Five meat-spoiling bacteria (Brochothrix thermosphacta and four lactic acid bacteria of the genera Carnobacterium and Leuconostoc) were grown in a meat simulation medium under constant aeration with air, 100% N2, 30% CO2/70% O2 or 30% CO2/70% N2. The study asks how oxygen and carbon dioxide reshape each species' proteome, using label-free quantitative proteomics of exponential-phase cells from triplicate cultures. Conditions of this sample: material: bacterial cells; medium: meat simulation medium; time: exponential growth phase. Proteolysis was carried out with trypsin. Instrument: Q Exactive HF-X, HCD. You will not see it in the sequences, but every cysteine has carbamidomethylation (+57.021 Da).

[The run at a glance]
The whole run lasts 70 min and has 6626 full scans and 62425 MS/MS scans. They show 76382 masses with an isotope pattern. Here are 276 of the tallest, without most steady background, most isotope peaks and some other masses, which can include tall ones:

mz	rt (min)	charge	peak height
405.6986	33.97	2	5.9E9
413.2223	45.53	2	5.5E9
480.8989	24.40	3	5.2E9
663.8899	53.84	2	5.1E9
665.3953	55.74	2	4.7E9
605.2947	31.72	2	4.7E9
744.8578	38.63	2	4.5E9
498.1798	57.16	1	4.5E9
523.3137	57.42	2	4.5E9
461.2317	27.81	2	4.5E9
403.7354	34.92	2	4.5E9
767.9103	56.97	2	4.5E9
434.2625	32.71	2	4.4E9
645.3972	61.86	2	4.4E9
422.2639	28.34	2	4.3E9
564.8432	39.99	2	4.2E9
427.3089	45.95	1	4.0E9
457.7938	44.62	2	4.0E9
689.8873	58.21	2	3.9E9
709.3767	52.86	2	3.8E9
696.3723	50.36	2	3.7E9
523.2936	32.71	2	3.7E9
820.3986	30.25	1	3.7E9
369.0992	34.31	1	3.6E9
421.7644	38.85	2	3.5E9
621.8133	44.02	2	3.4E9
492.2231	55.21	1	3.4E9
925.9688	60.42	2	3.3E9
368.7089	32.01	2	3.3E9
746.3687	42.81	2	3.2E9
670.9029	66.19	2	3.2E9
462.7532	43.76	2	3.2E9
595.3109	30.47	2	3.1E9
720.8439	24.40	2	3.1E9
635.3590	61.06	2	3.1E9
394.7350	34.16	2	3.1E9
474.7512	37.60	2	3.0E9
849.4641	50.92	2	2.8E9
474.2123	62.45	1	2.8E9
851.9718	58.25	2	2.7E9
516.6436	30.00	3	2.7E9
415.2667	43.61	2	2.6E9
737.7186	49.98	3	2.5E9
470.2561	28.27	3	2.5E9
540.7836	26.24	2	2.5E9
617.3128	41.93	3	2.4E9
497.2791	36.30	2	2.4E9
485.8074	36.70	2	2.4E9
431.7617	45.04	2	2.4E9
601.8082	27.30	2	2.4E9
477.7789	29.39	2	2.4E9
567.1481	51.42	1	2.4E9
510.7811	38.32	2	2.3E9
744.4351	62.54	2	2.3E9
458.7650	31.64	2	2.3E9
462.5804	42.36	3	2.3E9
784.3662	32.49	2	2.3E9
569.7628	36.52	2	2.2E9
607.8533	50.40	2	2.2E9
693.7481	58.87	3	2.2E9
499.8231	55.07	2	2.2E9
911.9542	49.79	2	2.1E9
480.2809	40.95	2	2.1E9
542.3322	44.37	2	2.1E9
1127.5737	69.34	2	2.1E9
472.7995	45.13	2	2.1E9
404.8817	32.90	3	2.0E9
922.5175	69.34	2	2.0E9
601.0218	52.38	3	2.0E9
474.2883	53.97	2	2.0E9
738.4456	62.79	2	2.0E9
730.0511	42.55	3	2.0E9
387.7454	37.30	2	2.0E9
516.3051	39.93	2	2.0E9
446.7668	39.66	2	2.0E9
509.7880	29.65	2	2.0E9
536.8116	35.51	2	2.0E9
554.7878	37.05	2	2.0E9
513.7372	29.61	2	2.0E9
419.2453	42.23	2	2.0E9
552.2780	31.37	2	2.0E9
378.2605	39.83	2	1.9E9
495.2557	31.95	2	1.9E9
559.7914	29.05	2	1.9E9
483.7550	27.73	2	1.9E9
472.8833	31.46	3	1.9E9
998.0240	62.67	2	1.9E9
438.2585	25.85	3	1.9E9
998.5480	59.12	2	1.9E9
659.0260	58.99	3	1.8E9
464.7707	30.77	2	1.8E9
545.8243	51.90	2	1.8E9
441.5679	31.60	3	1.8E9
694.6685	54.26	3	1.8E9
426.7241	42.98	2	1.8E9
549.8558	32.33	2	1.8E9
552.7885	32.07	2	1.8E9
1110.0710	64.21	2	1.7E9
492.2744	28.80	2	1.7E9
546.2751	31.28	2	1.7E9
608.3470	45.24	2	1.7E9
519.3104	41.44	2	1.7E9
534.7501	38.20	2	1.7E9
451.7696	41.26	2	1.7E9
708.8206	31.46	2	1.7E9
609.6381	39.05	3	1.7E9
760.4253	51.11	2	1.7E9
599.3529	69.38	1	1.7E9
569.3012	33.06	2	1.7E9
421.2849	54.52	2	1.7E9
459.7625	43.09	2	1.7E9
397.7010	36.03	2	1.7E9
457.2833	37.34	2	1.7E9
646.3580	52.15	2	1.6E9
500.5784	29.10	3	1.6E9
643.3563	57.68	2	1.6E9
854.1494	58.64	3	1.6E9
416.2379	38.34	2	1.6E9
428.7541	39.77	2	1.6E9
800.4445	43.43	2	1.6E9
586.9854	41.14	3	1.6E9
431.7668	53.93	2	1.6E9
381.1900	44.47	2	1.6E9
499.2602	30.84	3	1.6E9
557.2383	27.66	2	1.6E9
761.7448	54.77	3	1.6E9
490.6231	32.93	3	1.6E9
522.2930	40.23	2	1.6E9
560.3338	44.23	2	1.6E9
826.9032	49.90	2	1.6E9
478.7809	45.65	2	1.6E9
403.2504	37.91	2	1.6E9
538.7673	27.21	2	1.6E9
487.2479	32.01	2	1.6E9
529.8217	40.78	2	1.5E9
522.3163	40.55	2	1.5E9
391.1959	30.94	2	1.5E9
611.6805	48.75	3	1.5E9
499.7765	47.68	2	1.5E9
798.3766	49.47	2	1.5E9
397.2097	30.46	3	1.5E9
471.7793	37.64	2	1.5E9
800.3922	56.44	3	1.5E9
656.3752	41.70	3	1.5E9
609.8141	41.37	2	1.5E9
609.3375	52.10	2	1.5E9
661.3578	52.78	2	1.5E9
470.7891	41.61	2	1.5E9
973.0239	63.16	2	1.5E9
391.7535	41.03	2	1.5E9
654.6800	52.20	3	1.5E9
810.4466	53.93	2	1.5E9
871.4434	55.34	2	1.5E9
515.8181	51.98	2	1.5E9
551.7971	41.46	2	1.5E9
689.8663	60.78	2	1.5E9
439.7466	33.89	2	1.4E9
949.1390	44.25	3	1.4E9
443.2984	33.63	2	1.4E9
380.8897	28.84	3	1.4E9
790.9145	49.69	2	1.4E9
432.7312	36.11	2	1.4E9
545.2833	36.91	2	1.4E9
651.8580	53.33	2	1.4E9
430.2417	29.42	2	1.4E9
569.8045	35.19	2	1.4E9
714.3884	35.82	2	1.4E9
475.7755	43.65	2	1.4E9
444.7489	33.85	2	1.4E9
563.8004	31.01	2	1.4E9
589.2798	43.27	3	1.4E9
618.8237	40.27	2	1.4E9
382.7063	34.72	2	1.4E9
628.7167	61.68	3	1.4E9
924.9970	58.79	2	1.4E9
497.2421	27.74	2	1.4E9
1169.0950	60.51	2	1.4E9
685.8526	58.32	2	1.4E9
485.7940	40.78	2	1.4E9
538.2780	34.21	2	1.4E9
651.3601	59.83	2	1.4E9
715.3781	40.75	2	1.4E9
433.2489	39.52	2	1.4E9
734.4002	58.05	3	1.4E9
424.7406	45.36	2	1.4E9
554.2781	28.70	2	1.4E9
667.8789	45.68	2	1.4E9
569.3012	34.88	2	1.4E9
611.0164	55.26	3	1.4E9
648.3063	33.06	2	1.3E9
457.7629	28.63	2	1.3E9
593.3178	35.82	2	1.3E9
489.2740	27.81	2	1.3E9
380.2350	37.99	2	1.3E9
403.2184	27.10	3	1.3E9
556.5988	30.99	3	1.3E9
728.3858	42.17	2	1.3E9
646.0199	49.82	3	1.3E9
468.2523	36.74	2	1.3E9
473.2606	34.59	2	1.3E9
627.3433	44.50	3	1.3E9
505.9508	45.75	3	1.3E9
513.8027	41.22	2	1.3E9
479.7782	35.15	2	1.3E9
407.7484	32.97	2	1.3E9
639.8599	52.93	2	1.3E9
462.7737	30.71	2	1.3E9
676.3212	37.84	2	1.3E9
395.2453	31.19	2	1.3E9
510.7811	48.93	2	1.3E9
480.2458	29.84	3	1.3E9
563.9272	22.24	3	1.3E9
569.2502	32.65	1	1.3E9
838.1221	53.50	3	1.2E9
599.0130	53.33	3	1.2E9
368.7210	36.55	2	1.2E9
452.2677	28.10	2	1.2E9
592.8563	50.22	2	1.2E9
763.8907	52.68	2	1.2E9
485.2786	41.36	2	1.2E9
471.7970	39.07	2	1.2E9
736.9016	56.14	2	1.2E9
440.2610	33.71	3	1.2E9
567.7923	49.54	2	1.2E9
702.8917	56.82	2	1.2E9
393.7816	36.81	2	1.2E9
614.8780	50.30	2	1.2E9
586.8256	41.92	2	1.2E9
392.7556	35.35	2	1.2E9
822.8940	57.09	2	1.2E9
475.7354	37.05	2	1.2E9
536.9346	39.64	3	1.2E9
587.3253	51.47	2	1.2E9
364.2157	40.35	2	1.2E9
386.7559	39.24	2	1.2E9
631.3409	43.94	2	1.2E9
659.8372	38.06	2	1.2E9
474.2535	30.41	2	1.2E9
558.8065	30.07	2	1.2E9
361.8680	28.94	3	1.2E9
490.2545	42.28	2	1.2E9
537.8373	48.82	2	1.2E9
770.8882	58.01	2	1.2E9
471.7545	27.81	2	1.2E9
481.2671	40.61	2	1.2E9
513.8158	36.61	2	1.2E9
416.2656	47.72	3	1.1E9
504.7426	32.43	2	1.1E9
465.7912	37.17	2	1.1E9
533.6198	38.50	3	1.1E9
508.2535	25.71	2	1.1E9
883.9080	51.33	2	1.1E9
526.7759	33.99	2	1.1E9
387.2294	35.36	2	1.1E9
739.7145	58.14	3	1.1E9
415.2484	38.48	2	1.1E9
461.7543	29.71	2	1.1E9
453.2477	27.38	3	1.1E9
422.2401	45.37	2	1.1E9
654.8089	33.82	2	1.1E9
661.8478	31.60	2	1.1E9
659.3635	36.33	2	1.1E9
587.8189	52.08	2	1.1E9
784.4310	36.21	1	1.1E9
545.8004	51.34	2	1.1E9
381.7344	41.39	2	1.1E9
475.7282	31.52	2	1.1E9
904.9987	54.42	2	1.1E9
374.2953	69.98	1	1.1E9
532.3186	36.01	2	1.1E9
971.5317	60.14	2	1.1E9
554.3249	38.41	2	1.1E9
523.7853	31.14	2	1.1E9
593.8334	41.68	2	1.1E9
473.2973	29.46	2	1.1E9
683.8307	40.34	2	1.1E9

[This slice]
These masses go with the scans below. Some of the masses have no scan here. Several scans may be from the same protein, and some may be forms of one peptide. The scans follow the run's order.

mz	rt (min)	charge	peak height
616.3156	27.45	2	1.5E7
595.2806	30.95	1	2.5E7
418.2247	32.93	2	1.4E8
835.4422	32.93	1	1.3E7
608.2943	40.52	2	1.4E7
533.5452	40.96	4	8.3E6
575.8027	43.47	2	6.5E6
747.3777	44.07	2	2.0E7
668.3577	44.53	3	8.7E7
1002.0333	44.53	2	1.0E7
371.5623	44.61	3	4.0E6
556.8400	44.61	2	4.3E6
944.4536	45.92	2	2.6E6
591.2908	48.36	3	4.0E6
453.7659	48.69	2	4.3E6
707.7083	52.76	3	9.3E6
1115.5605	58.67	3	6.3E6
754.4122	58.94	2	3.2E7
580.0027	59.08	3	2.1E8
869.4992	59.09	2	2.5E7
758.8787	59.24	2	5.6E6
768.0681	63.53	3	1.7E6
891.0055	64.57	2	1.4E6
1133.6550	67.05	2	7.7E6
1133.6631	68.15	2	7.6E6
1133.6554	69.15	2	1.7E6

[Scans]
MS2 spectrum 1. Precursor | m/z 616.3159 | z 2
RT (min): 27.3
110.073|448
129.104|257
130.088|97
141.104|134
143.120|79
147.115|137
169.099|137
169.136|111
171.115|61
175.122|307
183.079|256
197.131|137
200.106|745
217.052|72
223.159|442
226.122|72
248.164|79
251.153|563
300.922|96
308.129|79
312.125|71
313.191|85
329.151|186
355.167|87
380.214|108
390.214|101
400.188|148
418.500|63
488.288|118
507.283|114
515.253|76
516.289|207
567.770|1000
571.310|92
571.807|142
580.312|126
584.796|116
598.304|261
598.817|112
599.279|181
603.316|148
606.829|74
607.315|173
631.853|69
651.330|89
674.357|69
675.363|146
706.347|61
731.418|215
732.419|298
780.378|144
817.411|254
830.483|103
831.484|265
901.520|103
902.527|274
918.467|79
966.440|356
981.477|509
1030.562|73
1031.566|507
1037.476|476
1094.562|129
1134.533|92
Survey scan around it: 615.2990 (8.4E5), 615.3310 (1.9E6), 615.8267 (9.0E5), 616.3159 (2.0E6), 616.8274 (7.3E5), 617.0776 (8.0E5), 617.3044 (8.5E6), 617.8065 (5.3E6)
Peak labels: 147.115: y1, 248.164: y2, 706.347: y6, 981.477: y8, 1094.562: y9, 251.153: b2, 129.104: y1-H2O, 130.088: y1-NH3, 380.214: b3-H2O, 223.159: a2, 607.315: prec-H2O^2+, 110.073: H immonium
Possible sequences:
  HLFQNNETTK, 99%
Likely also present: VPAGEEYQNAR (2+, m/z 617.31): 175.122: y1, 197.131: b2, 651.330: y5, 780.378: y6, 966.440: y8, 1037.476: y9, 1134.533: y10

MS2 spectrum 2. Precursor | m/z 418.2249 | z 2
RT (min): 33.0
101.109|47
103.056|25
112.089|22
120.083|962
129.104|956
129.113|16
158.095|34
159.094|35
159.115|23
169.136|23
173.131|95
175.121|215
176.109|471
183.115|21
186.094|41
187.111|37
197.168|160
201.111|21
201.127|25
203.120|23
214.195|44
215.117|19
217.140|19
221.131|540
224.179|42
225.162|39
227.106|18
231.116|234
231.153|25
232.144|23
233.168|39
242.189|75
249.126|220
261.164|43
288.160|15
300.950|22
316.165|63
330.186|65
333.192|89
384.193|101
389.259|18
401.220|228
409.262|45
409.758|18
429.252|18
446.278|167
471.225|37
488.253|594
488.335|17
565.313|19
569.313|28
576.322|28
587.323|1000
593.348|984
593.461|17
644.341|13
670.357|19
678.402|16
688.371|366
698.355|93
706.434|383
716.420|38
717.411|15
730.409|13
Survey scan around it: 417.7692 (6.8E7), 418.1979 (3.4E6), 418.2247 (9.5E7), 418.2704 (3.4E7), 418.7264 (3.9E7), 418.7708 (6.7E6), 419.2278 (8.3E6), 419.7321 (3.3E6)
Peak labels: 175.121: y1, 401.220: y3, 488.253: y4, 587.323: y5, 688.371: y6, 249.126: b2, 158.095: y1-NH3, 384.193: y3-NH3, 471.225: y4-NH3, 569.313: y5-H2O, 670.357: y6-H2O, 231.116: b2-H2O, 330.186: b3-H2O, 221.131: a2, 159.115: int. VS-CO, 173.131: int. TV-CO, 183.115: int. TV-H2O, 187.111: int. VS, 201.127: int. TV, 227.106: int. PE, 288.160: int. TVS, 112.089: R-NH3 immonium, 120.083: F immonium
Possible sequences:
  FTVSPER, 99%

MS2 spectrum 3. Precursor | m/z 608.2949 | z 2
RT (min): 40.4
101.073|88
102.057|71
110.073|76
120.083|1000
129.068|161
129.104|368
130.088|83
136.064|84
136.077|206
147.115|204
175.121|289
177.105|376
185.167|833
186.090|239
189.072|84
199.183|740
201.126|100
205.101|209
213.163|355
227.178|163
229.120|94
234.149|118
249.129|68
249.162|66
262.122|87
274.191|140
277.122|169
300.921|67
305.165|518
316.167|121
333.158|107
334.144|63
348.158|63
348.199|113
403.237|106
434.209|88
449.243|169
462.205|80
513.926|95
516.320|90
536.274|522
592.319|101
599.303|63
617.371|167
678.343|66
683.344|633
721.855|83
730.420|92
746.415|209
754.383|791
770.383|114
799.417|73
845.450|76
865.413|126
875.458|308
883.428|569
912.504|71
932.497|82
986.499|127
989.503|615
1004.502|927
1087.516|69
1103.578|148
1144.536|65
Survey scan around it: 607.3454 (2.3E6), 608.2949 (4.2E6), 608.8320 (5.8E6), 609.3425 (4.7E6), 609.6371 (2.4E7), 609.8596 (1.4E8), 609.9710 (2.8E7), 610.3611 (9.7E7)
Peak labels: 147.115: y1, 234.149: y2, 449.243: y4, 536.274: y5, 683.344: y6, 754.383: y7, 883.428: y8, 1087.516: y10, 1144.536: y11, 129.068: b2, 186.090: b3, 333.158: b4, 462.205: b5, 129.104: y1-H2O, 130.088: y1-NH3, 865.413: y8-H2O, 101.073: a2, 305.165: a4, 434.209: a5, 262.122: int. GGF, 334.144: int. GFE, 348.158: int. FEA, 102.057: E immonium, 120.083: F immonium
Possible sequences:
  AGGFEAFSTNSK, 99%
Likely also present: IVEEETLEVR (2+, m/z 608.83): 175.121: y1, 213.163: b2, 274.191: y2, 403.237: y3, 516.320: y4, 617.371: y5, 746.415: y6, 875.458: y7, 1004.502: y8, 1103.578: y9

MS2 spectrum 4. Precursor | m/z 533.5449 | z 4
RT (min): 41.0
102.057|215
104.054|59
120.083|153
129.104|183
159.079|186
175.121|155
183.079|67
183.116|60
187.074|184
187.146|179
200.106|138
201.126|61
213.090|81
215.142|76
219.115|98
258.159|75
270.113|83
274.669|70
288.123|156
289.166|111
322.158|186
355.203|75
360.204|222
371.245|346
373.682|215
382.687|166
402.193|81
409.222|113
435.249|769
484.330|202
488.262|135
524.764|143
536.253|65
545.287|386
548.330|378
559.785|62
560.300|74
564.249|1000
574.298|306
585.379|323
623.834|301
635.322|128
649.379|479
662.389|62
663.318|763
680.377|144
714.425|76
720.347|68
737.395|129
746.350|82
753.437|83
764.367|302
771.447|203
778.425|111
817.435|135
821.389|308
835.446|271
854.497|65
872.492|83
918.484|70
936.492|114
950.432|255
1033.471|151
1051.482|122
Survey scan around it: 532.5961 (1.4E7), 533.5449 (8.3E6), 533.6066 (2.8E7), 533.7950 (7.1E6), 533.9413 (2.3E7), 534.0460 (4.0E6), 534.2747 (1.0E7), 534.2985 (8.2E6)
Peak labels: 175.121: y1, 289.166: y3, 360.204: y4, 488.262: y5, 545.287: y6, 524.764: b9^2+, 574.298: b10^2+, 623.834: b11^2+, 680.377: b12^2+, 737.395: b13^2+, 183.116: b2-NH3, 102.057: E immonium
Possible sequences:
  KAIEEHQPDVVLNIGQAGGR, 99%

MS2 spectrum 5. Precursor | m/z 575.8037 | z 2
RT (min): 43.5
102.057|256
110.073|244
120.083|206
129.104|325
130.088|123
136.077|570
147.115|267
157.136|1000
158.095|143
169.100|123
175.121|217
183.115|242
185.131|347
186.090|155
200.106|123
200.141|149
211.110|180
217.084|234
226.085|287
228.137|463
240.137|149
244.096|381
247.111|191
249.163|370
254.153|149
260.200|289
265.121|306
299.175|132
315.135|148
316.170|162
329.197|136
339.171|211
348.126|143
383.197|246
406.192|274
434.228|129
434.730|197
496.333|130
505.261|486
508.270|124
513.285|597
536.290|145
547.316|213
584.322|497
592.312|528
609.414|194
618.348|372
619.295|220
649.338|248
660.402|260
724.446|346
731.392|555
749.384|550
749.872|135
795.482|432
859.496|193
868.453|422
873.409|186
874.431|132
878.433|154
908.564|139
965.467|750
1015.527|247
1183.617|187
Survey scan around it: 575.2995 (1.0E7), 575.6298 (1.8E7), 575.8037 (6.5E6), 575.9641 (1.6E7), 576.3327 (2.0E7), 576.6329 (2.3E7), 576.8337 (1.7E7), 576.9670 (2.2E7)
Peak labels: 175.121: y1, 406.192: y3, 505.261: y4, 618.348: y5, 749.384: y6, 878.433: y7, 965.467: y8, 185.131: b2, 158.095: y1-NH3, 254.153: b3-H2O, 383.197: b4-H2O, 157.136: a2, 348.126: int. SEM, 102.057: E immonium
Possible sequences:
  AISEMIVACR isolated at M+1, 99%

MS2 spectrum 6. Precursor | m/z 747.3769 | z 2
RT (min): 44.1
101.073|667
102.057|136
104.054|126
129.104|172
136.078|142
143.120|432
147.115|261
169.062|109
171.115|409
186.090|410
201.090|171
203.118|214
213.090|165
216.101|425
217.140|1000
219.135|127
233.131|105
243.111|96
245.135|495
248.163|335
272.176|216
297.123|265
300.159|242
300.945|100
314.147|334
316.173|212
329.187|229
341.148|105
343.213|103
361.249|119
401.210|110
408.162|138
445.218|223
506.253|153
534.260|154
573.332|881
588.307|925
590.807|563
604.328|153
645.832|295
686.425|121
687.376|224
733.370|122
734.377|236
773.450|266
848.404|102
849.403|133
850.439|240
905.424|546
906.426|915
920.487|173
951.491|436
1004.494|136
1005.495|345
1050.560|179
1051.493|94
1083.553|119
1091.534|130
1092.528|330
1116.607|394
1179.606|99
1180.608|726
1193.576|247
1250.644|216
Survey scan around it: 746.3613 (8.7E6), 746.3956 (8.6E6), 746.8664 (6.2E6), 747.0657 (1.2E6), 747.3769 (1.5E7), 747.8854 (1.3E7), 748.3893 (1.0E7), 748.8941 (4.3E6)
Peak labels: 147.115: y1, 248.163: y2, 361.249: y3, 573.332: y5, 773.450: y7, 920.487: y8, 1083.553: y9, 1180.608: y10, 590.807: y10^2+, 186.090: b2, 314.147: b3, 129.104: y1-H2O, 1116.607: y10-CH4SO, 645.832: y11-H2O^2+, 169.062: b2-NH3, 297.123: b3-NH3, 408.162: int. PYM[Oxidation], 445.218: int. M[Oxidation]SLP, 101.073: Q immonium, 104.054: M immonium, 136.078: Y immonium
Possible sequences:
  ANQPYM[Oxidation]SLPDITK, 99%
Likely also present: GLETSVGDEGGFAPR (2+, m/z 746.37): 171.115: b2, 272.176: y2, 300.159: b3, 343.213: y3, 401.210: b4, 604.328: y6, 733.370: y7, 848.404: y8, 905.424: y9, 1004.494: y10

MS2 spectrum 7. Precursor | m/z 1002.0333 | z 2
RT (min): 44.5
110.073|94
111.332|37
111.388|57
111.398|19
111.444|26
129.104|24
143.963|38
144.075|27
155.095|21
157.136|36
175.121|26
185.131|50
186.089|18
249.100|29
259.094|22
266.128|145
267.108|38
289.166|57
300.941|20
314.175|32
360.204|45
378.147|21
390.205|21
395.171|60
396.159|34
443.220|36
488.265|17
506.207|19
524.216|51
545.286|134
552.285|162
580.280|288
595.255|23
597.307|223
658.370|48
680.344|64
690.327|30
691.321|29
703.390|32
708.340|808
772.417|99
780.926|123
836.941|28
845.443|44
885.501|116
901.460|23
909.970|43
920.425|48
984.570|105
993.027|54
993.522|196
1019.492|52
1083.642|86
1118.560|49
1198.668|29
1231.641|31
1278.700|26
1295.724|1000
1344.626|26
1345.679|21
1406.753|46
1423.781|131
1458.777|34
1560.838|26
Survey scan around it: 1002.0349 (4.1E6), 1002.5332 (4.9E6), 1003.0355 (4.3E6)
Relative to scan 4, this peptide measures about 128.10 Da lighter. Shared peaks include scan 4's y1, y3, y4, y5 and y6.
Peak labels: 175.121: y1, 289.166: y3, 360.204: y4, 488.265: y5, 545.286: y6, 658.370: y7, 772.417: y8, 885.501: y9, 984.570: y10, 1083.642: y11, 1198.668: y12, 1295.724: y13, 1423.781: y14, 1560.838: y15, 780.926: y15^2+, 845.443: y16^2+, 909.970: y17^2+, 185.131: b2, 314.175: b3, 443.220: b4, 580.280: b5, 708.340: b6, 920.425: b8, 1019.492: b9, 1118.560: b10, 1231.641: b11, 1458.777: b13, 1278.700: y13-NH3, 1406.753: y14-NH3, 703.390: y14-H2O^2+, 836.941: y16-NH3^2+, 901.460: y17-NH3^2+, 690.327: b6-H2O, 157.136: a2, 552.285: a5, 680.344: a6, 993.027: prec-H2O^2+, 993.522: prec-NH3^2+, 186.089: int. GQ, 259.094: int. EE, 266.128: int. HQ, 378.147: int. EEH-H2O, 395.171: int. EHQ, 396.159: int. EEH, 524.216: int. EEHQ, 110.073: H immonium
Possible sequences:
  AIEEHQPDVVLNIGQAGGR, 99%

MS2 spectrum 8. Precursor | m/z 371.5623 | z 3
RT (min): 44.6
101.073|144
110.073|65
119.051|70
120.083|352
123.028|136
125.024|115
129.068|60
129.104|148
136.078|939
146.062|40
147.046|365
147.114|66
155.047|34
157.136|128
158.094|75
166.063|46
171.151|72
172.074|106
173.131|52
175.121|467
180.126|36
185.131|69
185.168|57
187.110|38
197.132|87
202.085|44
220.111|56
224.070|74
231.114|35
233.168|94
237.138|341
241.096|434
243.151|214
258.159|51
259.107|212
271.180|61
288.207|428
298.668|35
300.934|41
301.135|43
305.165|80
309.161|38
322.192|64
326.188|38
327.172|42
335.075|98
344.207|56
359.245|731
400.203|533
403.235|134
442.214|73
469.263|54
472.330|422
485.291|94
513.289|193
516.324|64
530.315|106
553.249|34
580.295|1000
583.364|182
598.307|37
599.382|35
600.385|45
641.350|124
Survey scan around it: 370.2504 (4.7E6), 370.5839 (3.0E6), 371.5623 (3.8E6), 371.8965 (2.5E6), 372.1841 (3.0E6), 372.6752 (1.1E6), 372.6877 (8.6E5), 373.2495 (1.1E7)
Peak labels: 175.121: y1, 288.207: y2, 359.245: y3, 180.126: y3^2+, 472.330: y4, 600.385: y5, 237.138: b2, 400.203: b3, 513.289: b4, 641.350: b5, 158.094: y1-NH3, 271.180: y2-NH3, 583.364: y5-NH3, 485.291: a4, 157.136: int. LA-CO, 185.131: int. LA, 301.135: int. HY, 101.073: Q immonium, 110.073: H immonium, 136.078: Y immonium
Possible sequences:
  VHYLQLAIR, 99%

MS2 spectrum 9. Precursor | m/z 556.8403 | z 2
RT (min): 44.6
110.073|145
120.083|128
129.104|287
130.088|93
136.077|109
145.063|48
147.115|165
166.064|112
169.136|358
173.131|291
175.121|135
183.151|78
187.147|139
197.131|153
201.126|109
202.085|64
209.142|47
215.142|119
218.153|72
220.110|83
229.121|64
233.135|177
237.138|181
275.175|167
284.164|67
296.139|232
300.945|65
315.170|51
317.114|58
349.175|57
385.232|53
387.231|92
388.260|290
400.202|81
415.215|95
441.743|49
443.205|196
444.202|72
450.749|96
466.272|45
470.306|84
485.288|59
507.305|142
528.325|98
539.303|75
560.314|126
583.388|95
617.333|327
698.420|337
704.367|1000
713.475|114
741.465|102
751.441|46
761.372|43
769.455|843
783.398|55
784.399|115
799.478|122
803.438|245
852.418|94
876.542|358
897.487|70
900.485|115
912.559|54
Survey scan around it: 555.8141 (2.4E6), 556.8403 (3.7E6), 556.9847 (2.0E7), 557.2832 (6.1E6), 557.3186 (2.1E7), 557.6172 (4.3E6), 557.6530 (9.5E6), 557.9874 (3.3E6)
The same neutral mass as scan 8, at another charge and at about the same time. Recurring here: that scan's b2, b3 and y1.
Peak labels: 175.121: y1, 713.475: y6, 876.542: y7, 507.305: y8^2+, 237.138: b2, 400.202: b3, 209.142: a2, 110.073: H immonium, 136.077: Y immonium
Possible sequences:
  VHYLQLAIR, 90%

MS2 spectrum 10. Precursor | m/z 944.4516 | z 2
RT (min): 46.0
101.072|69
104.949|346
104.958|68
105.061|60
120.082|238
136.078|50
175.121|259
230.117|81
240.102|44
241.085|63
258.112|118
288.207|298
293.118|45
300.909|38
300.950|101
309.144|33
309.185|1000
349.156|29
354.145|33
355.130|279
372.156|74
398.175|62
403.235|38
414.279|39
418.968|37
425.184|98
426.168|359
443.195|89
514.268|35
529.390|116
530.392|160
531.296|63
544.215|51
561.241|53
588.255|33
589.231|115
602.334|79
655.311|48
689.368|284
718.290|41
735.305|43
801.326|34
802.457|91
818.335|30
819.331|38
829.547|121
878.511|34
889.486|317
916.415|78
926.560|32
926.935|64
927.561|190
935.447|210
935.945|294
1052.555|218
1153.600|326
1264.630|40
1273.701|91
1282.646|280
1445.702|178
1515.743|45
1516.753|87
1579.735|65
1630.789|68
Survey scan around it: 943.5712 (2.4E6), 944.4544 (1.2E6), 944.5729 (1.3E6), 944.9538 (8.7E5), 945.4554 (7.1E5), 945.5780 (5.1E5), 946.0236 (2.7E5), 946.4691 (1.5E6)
Peak labels: 175.121: y1, 288.207: y2, 403.235: y3, 531.296: y4, 602.334: y5, 689.368: y6, 802.457: y7, 889.486: y8, 1052.555: y9, 1153.600: y10, 1282.646: y11, 1445.702: y12, 1516.753: y13, 1630.789: y14, 258.112: b2, 372.156: b3, 443.195: b4, 735.305: b6, 514.268: y4-NH3, 1264.630: y11-H2O, 240.102: b2-H2O, 241.085: b2-NH3, 354.145: b3-H2O, 355.130: b3-NH3, 425.184: b4-H2O, 426.168: b4-NH3, 588.255: b5-H2O, 589.231: b5-NH3, 818.335: b7-H2O, 819.331: b7-NH3, 101.072: a1, 230.117: a2, 935.447: prec-H2O^2+, 935.945: prec-NH3^2+, 293.118: int. YE, 349.156: int. NAY, 136.078: Y immonium
Possible sequences:
  QENAYETYSISAQDLR, 99%

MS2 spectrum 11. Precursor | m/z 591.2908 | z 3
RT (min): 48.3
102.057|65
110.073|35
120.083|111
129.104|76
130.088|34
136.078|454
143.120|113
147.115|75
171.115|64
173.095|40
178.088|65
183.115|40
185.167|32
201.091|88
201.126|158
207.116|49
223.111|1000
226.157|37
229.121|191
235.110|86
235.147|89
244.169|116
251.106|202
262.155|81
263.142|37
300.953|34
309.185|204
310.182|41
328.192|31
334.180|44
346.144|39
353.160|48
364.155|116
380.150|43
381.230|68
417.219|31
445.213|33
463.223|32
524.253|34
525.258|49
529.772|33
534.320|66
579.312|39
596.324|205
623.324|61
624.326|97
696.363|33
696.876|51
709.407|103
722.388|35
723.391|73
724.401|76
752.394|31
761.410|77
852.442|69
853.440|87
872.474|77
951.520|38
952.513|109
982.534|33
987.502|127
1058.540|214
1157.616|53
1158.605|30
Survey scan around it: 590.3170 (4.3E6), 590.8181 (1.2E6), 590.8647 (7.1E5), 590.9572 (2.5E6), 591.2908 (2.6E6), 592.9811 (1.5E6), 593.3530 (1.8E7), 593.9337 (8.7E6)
Peak labels: 147.115: y1, 244.169: y2, 381.230: y3, 596.324: y5, 709.407: y6, 872.474: y7, 987.502: y8, 1058.540: y9, 529.772: y9^2+, 1157.616: y10, 579.312: y10^2+, 696.363: y12^2+, 251.106: b2, 380.150: b3, 129.104: y1-H2O, 130.088: y1-NH3, 226.157: y2-H2O, 223.111: a2, 143.120: int. VA-CO, 171.115: int. VA, 173.095: int. EA-CO, 183.115: int. IS-H2O, 201.091: int. EA, 201.126: int. IS, 207.116: int. AY-CO, 235.110: int. AY, 235.147: int. YV-CO, 263.142: int. YV, 334.180: int. AYV, 346.144: int. YEA-H2O, 353.160: int. SQH, 364.155: int. YEA, 463.223: int. EAYV, 102.057: E immonium, 110.073: H immonium, 136.078: Y immonium
Possible sequences:
  SYEAYVADYISQHPK isolated at M+1, 99%

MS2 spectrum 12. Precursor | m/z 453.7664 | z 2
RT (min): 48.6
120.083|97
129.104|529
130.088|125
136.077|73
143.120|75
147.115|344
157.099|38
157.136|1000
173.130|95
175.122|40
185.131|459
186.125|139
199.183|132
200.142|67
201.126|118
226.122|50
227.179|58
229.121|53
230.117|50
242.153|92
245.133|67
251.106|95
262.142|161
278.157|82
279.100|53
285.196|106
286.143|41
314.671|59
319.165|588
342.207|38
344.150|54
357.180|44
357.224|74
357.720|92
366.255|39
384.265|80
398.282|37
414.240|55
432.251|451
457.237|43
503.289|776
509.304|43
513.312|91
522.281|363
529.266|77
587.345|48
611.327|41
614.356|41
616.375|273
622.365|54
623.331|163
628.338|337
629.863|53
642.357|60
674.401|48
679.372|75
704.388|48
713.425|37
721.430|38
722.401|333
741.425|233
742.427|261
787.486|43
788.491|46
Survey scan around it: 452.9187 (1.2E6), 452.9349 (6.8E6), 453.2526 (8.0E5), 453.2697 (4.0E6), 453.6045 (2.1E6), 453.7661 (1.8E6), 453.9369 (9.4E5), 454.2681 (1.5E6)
Peak labels: 147.115: y1, 278.157: y2, 522.281: y4, 623.331: y5, 722.401: y6, 185.131: b2, 129.104: y1-H2O, 130.088: y1-NH3, 704.388: y6-H2O, 157.136: a2, 120.083: F immonium
Possible sequences:
  AIVTPFMK, 99%
Likely also present: VGKVEDILALGDK (3+, m/z 452.93): 157.099: b2, 262.142: y2, 285.196: b3, 319.165: y3, 384.265: b4, 432.251: y4, 503.289: y5, 513.312: b5, 616.375: y6, 628.338: b6, 741.425: b7

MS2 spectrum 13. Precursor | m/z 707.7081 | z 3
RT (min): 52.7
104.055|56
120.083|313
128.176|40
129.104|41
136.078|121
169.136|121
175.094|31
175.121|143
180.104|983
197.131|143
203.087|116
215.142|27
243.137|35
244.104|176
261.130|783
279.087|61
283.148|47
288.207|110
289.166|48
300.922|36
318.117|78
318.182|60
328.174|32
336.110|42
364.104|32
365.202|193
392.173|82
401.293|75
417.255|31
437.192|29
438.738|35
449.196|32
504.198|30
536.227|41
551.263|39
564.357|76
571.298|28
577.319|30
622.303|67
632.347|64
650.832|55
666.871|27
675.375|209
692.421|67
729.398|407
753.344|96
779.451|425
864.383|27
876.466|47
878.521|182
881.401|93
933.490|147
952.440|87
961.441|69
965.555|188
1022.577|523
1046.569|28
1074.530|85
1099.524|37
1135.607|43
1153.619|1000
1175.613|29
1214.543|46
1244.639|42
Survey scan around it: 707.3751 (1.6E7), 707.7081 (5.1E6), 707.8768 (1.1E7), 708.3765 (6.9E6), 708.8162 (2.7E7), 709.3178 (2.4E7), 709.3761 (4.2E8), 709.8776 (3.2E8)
Peak labels: 318.182: y4, 417.255: y5, 632.347: y7, 729.398: y8, 365.202: y8^2+, 876.466: y9, 438.738: y9^2+, 933.490: y10, 1046.569: y11, 961.441: b7, 1074.530: b8, 1244.639: b10, 129.104: y1-H2O, 283.148: a2, 120.083: F immonium, 136.078: Y immonium
Possible sequences:
  YFTKEEYLLGFPSQVGGGK isolated at M+1, 90%

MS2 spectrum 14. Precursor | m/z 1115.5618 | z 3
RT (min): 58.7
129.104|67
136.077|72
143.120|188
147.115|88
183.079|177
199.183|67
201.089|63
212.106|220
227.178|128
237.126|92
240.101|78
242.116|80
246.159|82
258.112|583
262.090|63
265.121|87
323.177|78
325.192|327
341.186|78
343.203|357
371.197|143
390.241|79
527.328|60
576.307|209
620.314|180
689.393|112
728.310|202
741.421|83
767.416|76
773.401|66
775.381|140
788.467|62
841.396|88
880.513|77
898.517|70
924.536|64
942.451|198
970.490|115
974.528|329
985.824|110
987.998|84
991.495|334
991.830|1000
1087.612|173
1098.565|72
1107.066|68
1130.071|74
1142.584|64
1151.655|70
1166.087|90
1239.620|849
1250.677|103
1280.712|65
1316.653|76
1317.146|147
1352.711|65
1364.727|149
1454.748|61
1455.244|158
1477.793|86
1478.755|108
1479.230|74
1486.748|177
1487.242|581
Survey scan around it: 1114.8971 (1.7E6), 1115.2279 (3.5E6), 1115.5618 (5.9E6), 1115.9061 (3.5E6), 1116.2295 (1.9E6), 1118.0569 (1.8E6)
Peak labels: 147.115: y1, 1130.071: y18^2+, 1316.653: y22^2+, 1486.748: y26^2+, 201.089: b2, 258.112: b3, 371.197: b4, 129.104: y1-H2O, 1454.748: y26-CH4SO^2+, 183.079: b2-H2O, 240.101: b3-H2O, 343.203: a4, 136.077: Y immonium, 1317.146: y22^2+ M+1, 1455.244: y26-CH4SO^2+ M+1, 1487.242: y26^2+ M+1
Possible sequences:
  EAGIPGSVSNTAGTFVCNHIM[Oxidation]YQVQYLIEK isolated at M+2, 50%
  EAGIPGSVSN[Deamidated]TAGTFVCNHIM[Oxidation]YQVQYLIEK isolated at M+1, 5%
The extra dalton could be deamidation or an isotope peak.

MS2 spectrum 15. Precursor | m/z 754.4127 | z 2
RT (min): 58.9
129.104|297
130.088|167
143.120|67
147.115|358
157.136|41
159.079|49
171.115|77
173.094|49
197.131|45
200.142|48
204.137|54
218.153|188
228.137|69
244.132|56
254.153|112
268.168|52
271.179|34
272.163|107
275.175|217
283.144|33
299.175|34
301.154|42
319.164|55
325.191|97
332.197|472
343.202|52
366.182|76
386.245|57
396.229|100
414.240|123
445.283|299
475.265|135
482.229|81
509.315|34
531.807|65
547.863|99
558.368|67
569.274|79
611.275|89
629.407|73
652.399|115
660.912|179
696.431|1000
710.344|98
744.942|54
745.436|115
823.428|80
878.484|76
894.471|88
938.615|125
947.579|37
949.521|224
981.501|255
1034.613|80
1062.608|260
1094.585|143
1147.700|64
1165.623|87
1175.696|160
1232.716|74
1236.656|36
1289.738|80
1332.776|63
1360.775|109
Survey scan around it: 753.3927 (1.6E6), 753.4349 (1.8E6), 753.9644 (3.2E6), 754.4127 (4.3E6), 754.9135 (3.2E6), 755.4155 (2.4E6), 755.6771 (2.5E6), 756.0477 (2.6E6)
Peak labels: 147.115: y1, 204.137: y2, 319.164: y3, 482.229: y4, 611.275: y5, 710.344: y6, 823.428: y7, 894.471: y8, 981.501: y9, 1094.585: y10, 1165.623: y11, 1236.656: y12, 171.115: b2, 272.163: b3, 343.202: b4, 414.240: b5, 129.104: y1-H2O, 130.088: y1-NH3, 301.154: y3-H2O, 254.153: b3-H2O, 325.191: b4-H2O, 396.229: b5-H2O, 509.315: b6-H2O, 143.120: a2, 386.245: a5, 244.132: int. TAA
Possible sequences:
  GLTAAISAIVEYDGK, 99%

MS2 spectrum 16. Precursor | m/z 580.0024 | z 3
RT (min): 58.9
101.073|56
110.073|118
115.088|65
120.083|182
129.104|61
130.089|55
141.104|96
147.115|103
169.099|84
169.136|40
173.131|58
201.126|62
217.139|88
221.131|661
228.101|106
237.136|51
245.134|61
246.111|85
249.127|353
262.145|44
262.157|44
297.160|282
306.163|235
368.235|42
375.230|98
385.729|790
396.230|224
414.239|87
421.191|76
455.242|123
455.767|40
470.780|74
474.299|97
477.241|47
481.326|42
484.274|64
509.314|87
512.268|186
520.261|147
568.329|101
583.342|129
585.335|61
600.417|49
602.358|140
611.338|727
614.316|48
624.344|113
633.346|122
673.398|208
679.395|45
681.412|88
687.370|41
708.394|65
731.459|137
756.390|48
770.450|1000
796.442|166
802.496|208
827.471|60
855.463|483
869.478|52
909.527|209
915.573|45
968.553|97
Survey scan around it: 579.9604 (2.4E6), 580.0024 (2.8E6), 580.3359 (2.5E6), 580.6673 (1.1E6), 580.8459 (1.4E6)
Peak labels: 147.115: y1, 262.145: y2, 375.230: y3, 474.299: y4, 602.358: y5, 673.398: y6, 770.450: y7, 385.729: y7^2+, 512.268: b5, 611.338: b6, 708.394: b7, 855.463: b8, 968.553: b9, 796.442: b15^2+, 129.104: y1-H2O, 130.089: y1-NH3, 585.335: y5-NH3, 624.344: b12-NH3^2+, 484.274: a5, 583.342: a6, 827.471: a8, 141.104: int. PA-CO, 169.099: int. PA, 237.136: int. HV, 297.160: int. PAQ, 396.230: int. PAQV, 509.314: int. PAQVL, 101.073: Q immonium, 110.073: H immonium, 120.083: F immonium
Possible sequences:
  GGFIHVPFIPAQVLDK, 99%

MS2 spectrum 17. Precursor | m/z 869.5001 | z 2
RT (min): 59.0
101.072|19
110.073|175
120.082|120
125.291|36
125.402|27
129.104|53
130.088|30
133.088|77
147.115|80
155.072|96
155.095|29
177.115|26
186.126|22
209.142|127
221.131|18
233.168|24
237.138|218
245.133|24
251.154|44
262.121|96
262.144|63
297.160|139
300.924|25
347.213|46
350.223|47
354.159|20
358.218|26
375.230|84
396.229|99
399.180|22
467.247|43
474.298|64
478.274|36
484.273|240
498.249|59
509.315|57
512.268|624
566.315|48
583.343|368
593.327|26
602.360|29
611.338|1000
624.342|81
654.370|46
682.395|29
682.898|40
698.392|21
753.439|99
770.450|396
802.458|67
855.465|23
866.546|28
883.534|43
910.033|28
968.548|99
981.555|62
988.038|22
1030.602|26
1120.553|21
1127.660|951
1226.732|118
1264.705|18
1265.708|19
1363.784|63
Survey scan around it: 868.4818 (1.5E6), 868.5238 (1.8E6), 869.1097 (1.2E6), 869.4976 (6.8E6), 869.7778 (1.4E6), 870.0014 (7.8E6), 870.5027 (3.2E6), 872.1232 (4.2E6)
The same neutral mass as scan 16, in a different charge state and at about the same time. Shared peaks include scan 16's b8, b9, y1, y2, y3, y4, y5 and y7.
Peak labels: 147.115: y1, 262.144: y2, 375.230: y3, 474.298: y4, 602.360: y5, 770.450: y7, 883.534: y8, 1030.602: y9, 1127.660: y10, 1226.732: y11, 1363.784: y12, 682.395: y12^2+, 262.121: b3, 512.268: b5, 611.338: b6, 855.465: b8, 968.548: b9, 1264.705: b12, 129.104: y1-H2O, 130.088: y1-NH3, 593.327: b6-H2O, 624.342: b12-NH3^2+, 484.273: a5, 583.343: a6, 209.142: int. HV-CO, 237.138: int. HV, 245.133: int. PF, 251.154: int. IH, 297.160: int. PAQ, 350.223: int. IHV, 358.218: int. PFI, 396.229: int. PAQV, 509.315: int. PAQVL, 654.370: int. PFIPAQ, 101.072: Q immonium, 110.073: H immonium, 120.082: F immonium, 682.898: y12^2+ M+1, 1265.708: b12 M+1
Possible sequences:
  GGFIHVPFIPAQVLDK, 99%

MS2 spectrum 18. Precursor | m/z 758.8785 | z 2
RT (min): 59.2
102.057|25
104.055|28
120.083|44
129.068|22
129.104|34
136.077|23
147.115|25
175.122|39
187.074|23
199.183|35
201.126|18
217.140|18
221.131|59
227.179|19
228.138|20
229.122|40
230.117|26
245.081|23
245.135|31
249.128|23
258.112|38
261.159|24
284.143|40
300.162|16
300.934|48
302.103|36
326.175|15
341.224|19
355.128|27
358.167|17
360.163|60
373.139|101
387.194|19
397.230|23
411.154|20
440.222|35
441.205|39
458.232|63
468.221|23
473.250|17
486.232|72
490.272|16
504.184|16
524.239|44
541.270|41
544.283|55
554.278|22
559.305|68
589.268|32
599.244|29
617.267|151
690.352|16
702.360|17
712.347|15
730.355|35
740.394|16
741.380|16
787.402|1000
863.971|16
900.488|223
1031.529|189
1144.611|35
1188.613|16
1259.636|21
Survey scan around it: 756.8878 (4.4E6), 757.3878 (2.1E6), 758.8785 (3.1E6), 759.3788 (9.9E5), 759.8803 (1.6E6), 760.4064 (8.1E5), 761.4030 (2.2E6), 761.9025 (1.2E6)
Peak labels: 175.122: y1, 559.305: y4, 690.352: y5, 787.402: y6, 900.488: y7, 1031.529: y8, 1144.611: y9, 1259.636: y10, 129.068: b2, 258.112: b3, 373.139: b4, 486.232: b5, 617.267: b6, 730.355: b7, 355.128: b4-H2O, 468.221: b5-H2O, 712.347: b7-H2O, 230.117: a3, 458.232: a5, 702.360: a7, 187.074: int. GE, 201.126: int. DL-CO, 217.140: int. LM-CO, 229.122: int. DL, 245.081: int. ED, 245.135: int. LM, 302.103: int. GED, 358.167: int. EDL, 360.163: int. DLM, 473.250: int. DLMI, 102.057: E immonium, 104.055: M immonium
Possible sequences:
  AGEDLMIPMPTWR, 99%

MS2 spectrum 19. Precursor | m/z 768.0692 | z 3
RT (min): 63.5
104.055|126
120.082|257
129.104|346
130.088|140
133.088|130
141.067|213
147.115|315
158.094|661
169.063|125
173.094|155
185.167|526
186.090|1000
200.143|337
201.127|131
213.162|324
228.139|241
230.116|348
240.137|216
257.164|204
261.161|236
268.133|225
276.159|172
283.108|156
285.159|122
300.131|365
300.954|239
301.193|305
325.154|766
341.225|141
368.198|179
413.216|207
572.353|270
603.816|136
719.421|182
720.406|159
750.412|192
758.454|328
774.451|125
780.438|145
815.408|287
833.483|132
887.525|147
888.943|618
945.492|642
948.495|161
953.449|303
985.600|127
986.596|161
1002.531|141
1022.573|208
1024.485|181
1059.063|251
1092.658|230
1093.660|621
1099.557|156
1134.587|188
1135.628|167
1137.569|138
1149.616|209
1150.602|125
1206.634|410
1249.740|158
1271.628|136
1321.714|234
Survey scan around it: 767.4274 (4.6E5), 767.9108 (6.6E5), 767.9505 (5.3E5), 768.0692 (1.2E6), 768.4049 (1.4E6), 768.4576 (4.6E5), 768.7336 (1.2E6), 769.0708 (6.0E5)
Peak labels: 147.115: y1, 276.159: y2, 833.483: y7, 948.495: y8, 1134.587: y9, 1271.628: y10, 815.408: y13^2+, 888.943: y14^2+, 945.492: y15^2+, 1059.063: y17^2+, 186.090: b2, 300.131: b3, 413.216: b4, 129.104: y1-H2O, 130.088: y1-NH3, 169.063: b2-NH3, 283.108: b3-NH3, 1150.602: b10-H2O, 158.094: a2, 104.055: M immonium, 120.082: F immonium
Possible sequences:
  NANILFMLNHWDITTEIEK, 99%

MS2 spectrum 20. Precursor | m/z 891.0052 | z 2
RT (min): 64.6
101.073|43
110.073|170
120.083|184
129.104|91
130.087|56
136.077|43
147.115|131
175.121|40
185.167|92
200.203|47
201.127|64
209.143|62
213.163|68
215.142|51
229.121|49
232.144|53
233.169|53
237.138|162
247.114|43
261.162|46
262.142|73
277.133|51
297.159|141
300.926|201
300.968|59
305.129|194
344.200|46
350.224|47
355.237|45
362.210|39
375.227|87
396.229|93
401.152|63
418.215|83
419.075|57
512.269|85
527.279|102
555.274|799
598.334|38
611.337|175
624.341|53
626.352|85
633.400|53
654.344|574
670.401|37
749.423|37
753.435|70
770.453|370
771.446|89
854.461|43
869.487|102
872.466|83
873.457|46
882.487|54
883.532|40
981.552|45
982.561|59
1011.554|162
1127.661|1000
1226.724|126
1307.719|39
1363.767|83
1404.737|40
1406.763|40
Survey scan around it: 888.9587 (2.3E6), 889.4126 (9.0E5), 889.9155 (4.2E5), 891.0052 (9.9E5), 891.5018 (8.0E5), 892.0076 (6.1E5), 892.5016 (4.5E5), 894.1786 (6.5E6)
Compared with scan 17, the neutral mass is about 43.01 Da heavier. Shared peaks include scan 17's y1, y2, y3, y7, y8, y10, y11 and y12. Moved by the same mass: that scan's b3 to 305.129, b5 to 555.274, b6 to 654.344, b9 to 1011.554, b12 to 1307.719.
Peak labels: 147.115: y1, 262.142: y2, 375.227: y3, 770.453: y7, 883.532: y8, 1127.661: y10, 1226.724: y11, 1363.767: y12, 305.129: b3, 418.215: b4, 555.274: b5, 654.344: b6, 1011.554: b9, 1307.719: b12, 1406.763: b13, 129.104: y1-H2O, 130.087: y1-NH3, 753.435: y7-NH3, 277.133: a3, 527.279: a5, 626.352: a6, 882.487: prec-NH3^2+, 185.167: int. VL-CO, 201.127: int. LD-CO, 209.143: int. HV-CO, 213.163: int. VL, 229.121: int. LD, 233.169: int. FI-CO, 237.138: int. HV, 261.162: int. FI, 297.159: int. PAQ, 344.200: int. VPF, 350.224: int. IHV, 396.229: int. PAQV, 624.341: int. PAQVLD, 101.073: Q immonium, 110.073: H immonium, 120.083: F immonium
Possible sequences:
  [Carbamyl]-GGFIHVPFIPAQVLDK, 85%

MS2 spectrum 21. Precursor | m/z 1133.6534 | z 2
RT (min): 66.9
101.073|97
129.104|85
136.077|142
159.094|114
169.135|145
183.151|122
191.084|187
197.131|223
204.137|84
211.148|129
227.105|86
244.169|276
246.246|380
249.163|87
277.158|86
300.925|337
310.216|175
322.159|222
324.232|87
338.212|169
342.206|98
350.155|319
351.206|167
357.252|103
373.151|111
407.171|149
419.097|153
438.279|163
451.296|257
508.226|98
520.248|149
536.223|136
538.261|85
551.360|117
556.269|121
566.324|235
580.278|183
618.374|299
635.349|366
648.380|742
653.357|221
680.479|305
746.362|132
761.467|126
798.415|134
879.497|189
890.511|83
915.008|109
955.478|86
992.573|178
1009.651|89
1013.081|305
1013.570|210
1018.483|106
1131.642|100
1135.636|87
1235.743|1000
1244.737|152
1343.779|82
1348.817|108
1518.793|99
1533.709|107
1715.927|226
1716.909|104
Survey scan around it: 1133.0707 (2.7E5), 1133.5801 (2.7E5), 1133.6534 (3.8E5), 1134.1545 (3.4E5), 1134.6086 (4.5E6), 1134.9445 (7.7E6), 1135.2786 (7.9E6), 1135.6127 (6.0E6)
Peak labels: 204.137: y2, 351.206: y3, 648.380: y6, 761.467: y7, 890.511: y8, 1131.642: y10, 1244.737: y11, 1343.779: y12, 1715.927: y16, 915.008: y17^2+, 1013.081: y19^2+, 438.279: b5, 551.360: b6, 1135.636: b12, 129.104: y1-H2O, 310.216: int. PVI, 342.206: int. EVI, 101.073: Q immonium
Possible sequences:
  GLAPVIN[Deamidated]GAEVIQLEIPTVFGK, 95%

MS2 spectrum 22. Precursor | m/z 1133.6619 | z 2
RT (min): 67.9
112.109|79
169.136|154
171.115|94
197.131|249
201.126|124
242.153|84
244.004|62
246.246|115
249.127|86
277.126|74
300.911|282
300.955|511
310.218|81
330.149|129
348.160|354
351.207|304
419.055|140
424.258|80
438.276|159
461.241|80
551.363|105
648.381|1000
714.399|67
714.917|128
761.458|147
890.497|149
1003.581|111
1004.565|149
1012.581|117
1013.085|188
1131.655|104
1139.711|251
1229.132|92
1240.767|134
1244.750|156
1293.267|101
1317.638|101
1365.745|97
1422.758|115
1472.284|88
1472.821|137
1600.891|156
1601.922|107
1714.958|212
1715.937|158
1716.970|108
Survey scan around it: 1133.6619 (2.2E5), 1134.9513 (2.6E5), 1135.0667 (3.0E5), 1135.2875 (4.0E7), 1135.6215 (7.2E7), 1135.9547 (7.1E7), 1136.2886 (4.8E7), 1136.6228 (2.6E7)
Peak labels: 351.207: y3, 648.381: y6, 761.458: y7, 890.497: y8, 1003.581: y9, 1131.655: y10, 1244.750: y11, 1472.821: y13, 1600.891: y15, 1012.581: y19^2+, 171.115: b2, 242.153: b3, 438.276: b5, 551.363: b6, 1714.958: b17, 1004.565: b11-NH3, 310.218: int. PVI, 424.258: int. PVIN, 1013.085: y19^2+ M+1
Possible sequences:
  GLAPVINGAEVIQLEIPTVFGK isolated at M+1, 80%
  GLAPVIN[Deamidated]GAEVIQLEIPTVFGK, 20%
The extra dalton could be deamidation or an isotope peak.

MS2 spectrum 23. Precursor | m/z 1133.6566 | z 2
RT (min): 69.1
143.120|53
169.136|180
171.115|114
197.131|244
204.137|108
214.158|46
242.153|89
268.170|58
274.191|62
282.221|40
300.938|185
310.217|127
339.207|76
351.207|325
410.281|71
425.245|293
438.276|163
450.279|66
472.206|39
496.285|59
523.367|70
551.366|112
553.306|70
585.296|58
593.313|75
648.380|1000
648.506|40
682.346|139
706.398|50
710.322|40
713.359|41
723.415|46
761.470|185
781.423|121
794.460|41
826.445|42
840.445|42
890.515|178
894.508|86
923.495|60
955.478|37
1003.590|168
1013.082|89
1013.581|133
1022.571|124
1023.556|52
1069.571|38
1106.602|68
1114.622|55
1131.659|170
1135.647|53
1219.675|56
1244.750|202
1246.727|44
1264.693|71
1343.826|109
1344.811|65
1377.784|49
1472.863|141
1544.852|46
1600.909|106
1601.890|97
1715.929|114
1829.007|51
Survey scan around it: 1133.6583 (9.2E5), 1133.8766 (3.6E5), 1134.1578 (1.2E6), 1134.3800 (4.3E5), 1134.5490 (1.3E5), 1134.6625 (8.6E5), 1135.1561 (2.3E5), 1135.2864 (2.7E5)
The same precursor as scan 21, but 2 min later. The peaks in common include that scan's y3, y6, y7, y8, y10, y11, y16 and y19^2+.
Peak labels: 204.137: y2, 351.207: y3, 450.279: y4, 648.380: y6, 761.470: y7, 890.515: y8, 1003.590: y9, 1131.659: y10, 1244.750: y11, 1343.826: y12, 1472.863: y13, 1600.909: y15, 1715.929: y16, 1829.007: y17, 1013.082: y19^2+, 171.115: b2, 242.153: b3, 339.207: b4, 438.276: b5, 551.366: b6, 723.415: b8, 794.460: b9, 923.495: b10, 1022.571: b11, 1135.647: b12, 1114.622: y10-NH3, 706.398: b8-NH3, 1601.890: b16-NH3, 143.120: a2, 214.158: a3, 410.281: a5, 523.367: a6, 169.136: int. PV-CO, 197.131: int. PV, 268.170: int. APV, 310.217: int. PVI, 425.245: int. PVIN[Deamidated], 553.306: int. PVIN[Deamidated]GA, 1013.581: y19^2+ M+1
Possible sequences:
  GLAPVIN[Deamidated]GAEVIQLEIPTVFGK, 95%

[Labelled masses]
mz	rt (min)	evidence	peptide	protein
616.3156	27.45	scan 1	HLFQNNETTK	2-dehydropantoate 2-reductase N-terminal domain-containing protein (A0AAW9JQE2)
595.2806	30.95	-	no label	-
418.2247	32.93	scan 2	FTVSPER	pcp
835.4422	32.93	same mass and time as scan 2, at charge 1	FTVSPER	pcp
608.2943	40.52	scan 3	AGGFEAFSTNSK	2-dehydropantoate 2-reductase N-terminal domain-containing protein (A0AAW9JQE2)
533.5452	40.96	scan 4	KAIEEHQPDVVLNIGQAGGR	pcp
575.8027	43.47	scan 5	AISEMIVACR isolated at M+1	2-dehydropantoate 2-reductase N-terminal domain-containing protein (A0AAW9JQE2)
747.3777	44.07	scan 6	ANQPYM[Oxidation]SLPDITK	pcp
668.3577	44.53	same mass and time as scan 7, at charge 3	AIEEHQPDVVLNIGQAGGR	pcp
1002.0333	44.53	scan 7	AIEEHQPDVVLNIGQAGGR	pcp
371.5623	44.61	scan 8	VHYLQLAIR	2-dehydropantoate 2-reductase N-terminal domain-containing protein (A0AAW9JQE2)
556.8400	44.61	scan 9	VHYLQLAIR	2-dehydropantoate 2-reductase N-terminal domain-containing protein (A0AAW9JQE2)
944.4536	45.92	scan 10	QENAYETYSISAQDLR	2-dehydropantoate 2-reductase N-terminal domain-containing protein (A0AAW9JQE2)
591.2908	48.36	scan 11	SYEAYVADYISQHPK isolated at M+1	2-dehydropantoate 2-reductase N-terminal domain-containing protein (A0AAW9JQE2)
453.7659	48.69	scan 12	AIVTPFMK	2-dehydropantoate 2-reductase N-terminal domain-containing protein (A0AAW9JQE2)
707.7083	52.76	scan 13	YFTKEEYLLGFPSQVGGGK isolated at M+1	2-dehydropantoate 2-reductase N-terminal domain-containing protein (A0AAW9JQE2)
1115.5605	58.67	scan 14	EAGIPGSVSNTAGTFVCNHIM[Oxidation]YQVQYLIEK isolated at M+2 (only a guess)	pcp, if the peptide is right
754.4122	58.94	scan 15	GLTAAISAIVEYDGK	pcp
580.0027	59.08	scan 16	GGFIHVPFIPAQVLDK	pcp
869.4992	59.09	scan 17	GGFIHVPFIPAQVLDK	pcp
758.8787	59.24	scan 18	AGEDLMIPMPTWR	2-dehydropantoate 2-reductase N-terminal domain-containing protein (A0AAW9JQE2)
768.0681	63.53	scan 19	NANILFMLNHWDITTEIEK	2-dehydropantoate 2-reductase N-terminal domain-containing protein (A0AAW9JQE2)
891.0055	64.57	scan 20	[Carbamyl]-GGFIHVPFIPAQVLDK	pcp
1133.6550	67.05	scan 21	GLAPVIN[Deamidated]GAEVIQLEIPTVFGK	pcp
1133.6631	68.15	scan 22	GLAPVINGAEVIQLEIPTVFGK isolated at M+1 (uncertain)	pcp
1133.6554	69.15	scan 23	GLAPVIN[Deamidated]GAEVIQLEIPTVFGK	pcp

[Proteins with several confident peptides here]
- Scans 1, 3, 5, 8, 9, 10, 11, 12, 13, 18 and 19: 10 peptides of 2-dehydropantoate 2-reductase N-terminal domain-containing protein (RAK27_03895, A0AAW9JQE2). These scans cover residues 34-49, 95-132, 185-193, 200-221, 248-265 and 288-315 of its 322 residues.
- Scans 2, 4, 6, 7, 15, 16, 17, 20, 21, 22 and 23: 7 peptides of Pyrrolidone-carboxylate peptidase (pcp, A0AAW9JSJ0). These scans cover residues 25-46, 53-79 and 161-204 of its 215 residues. Scan 14 may belong here too.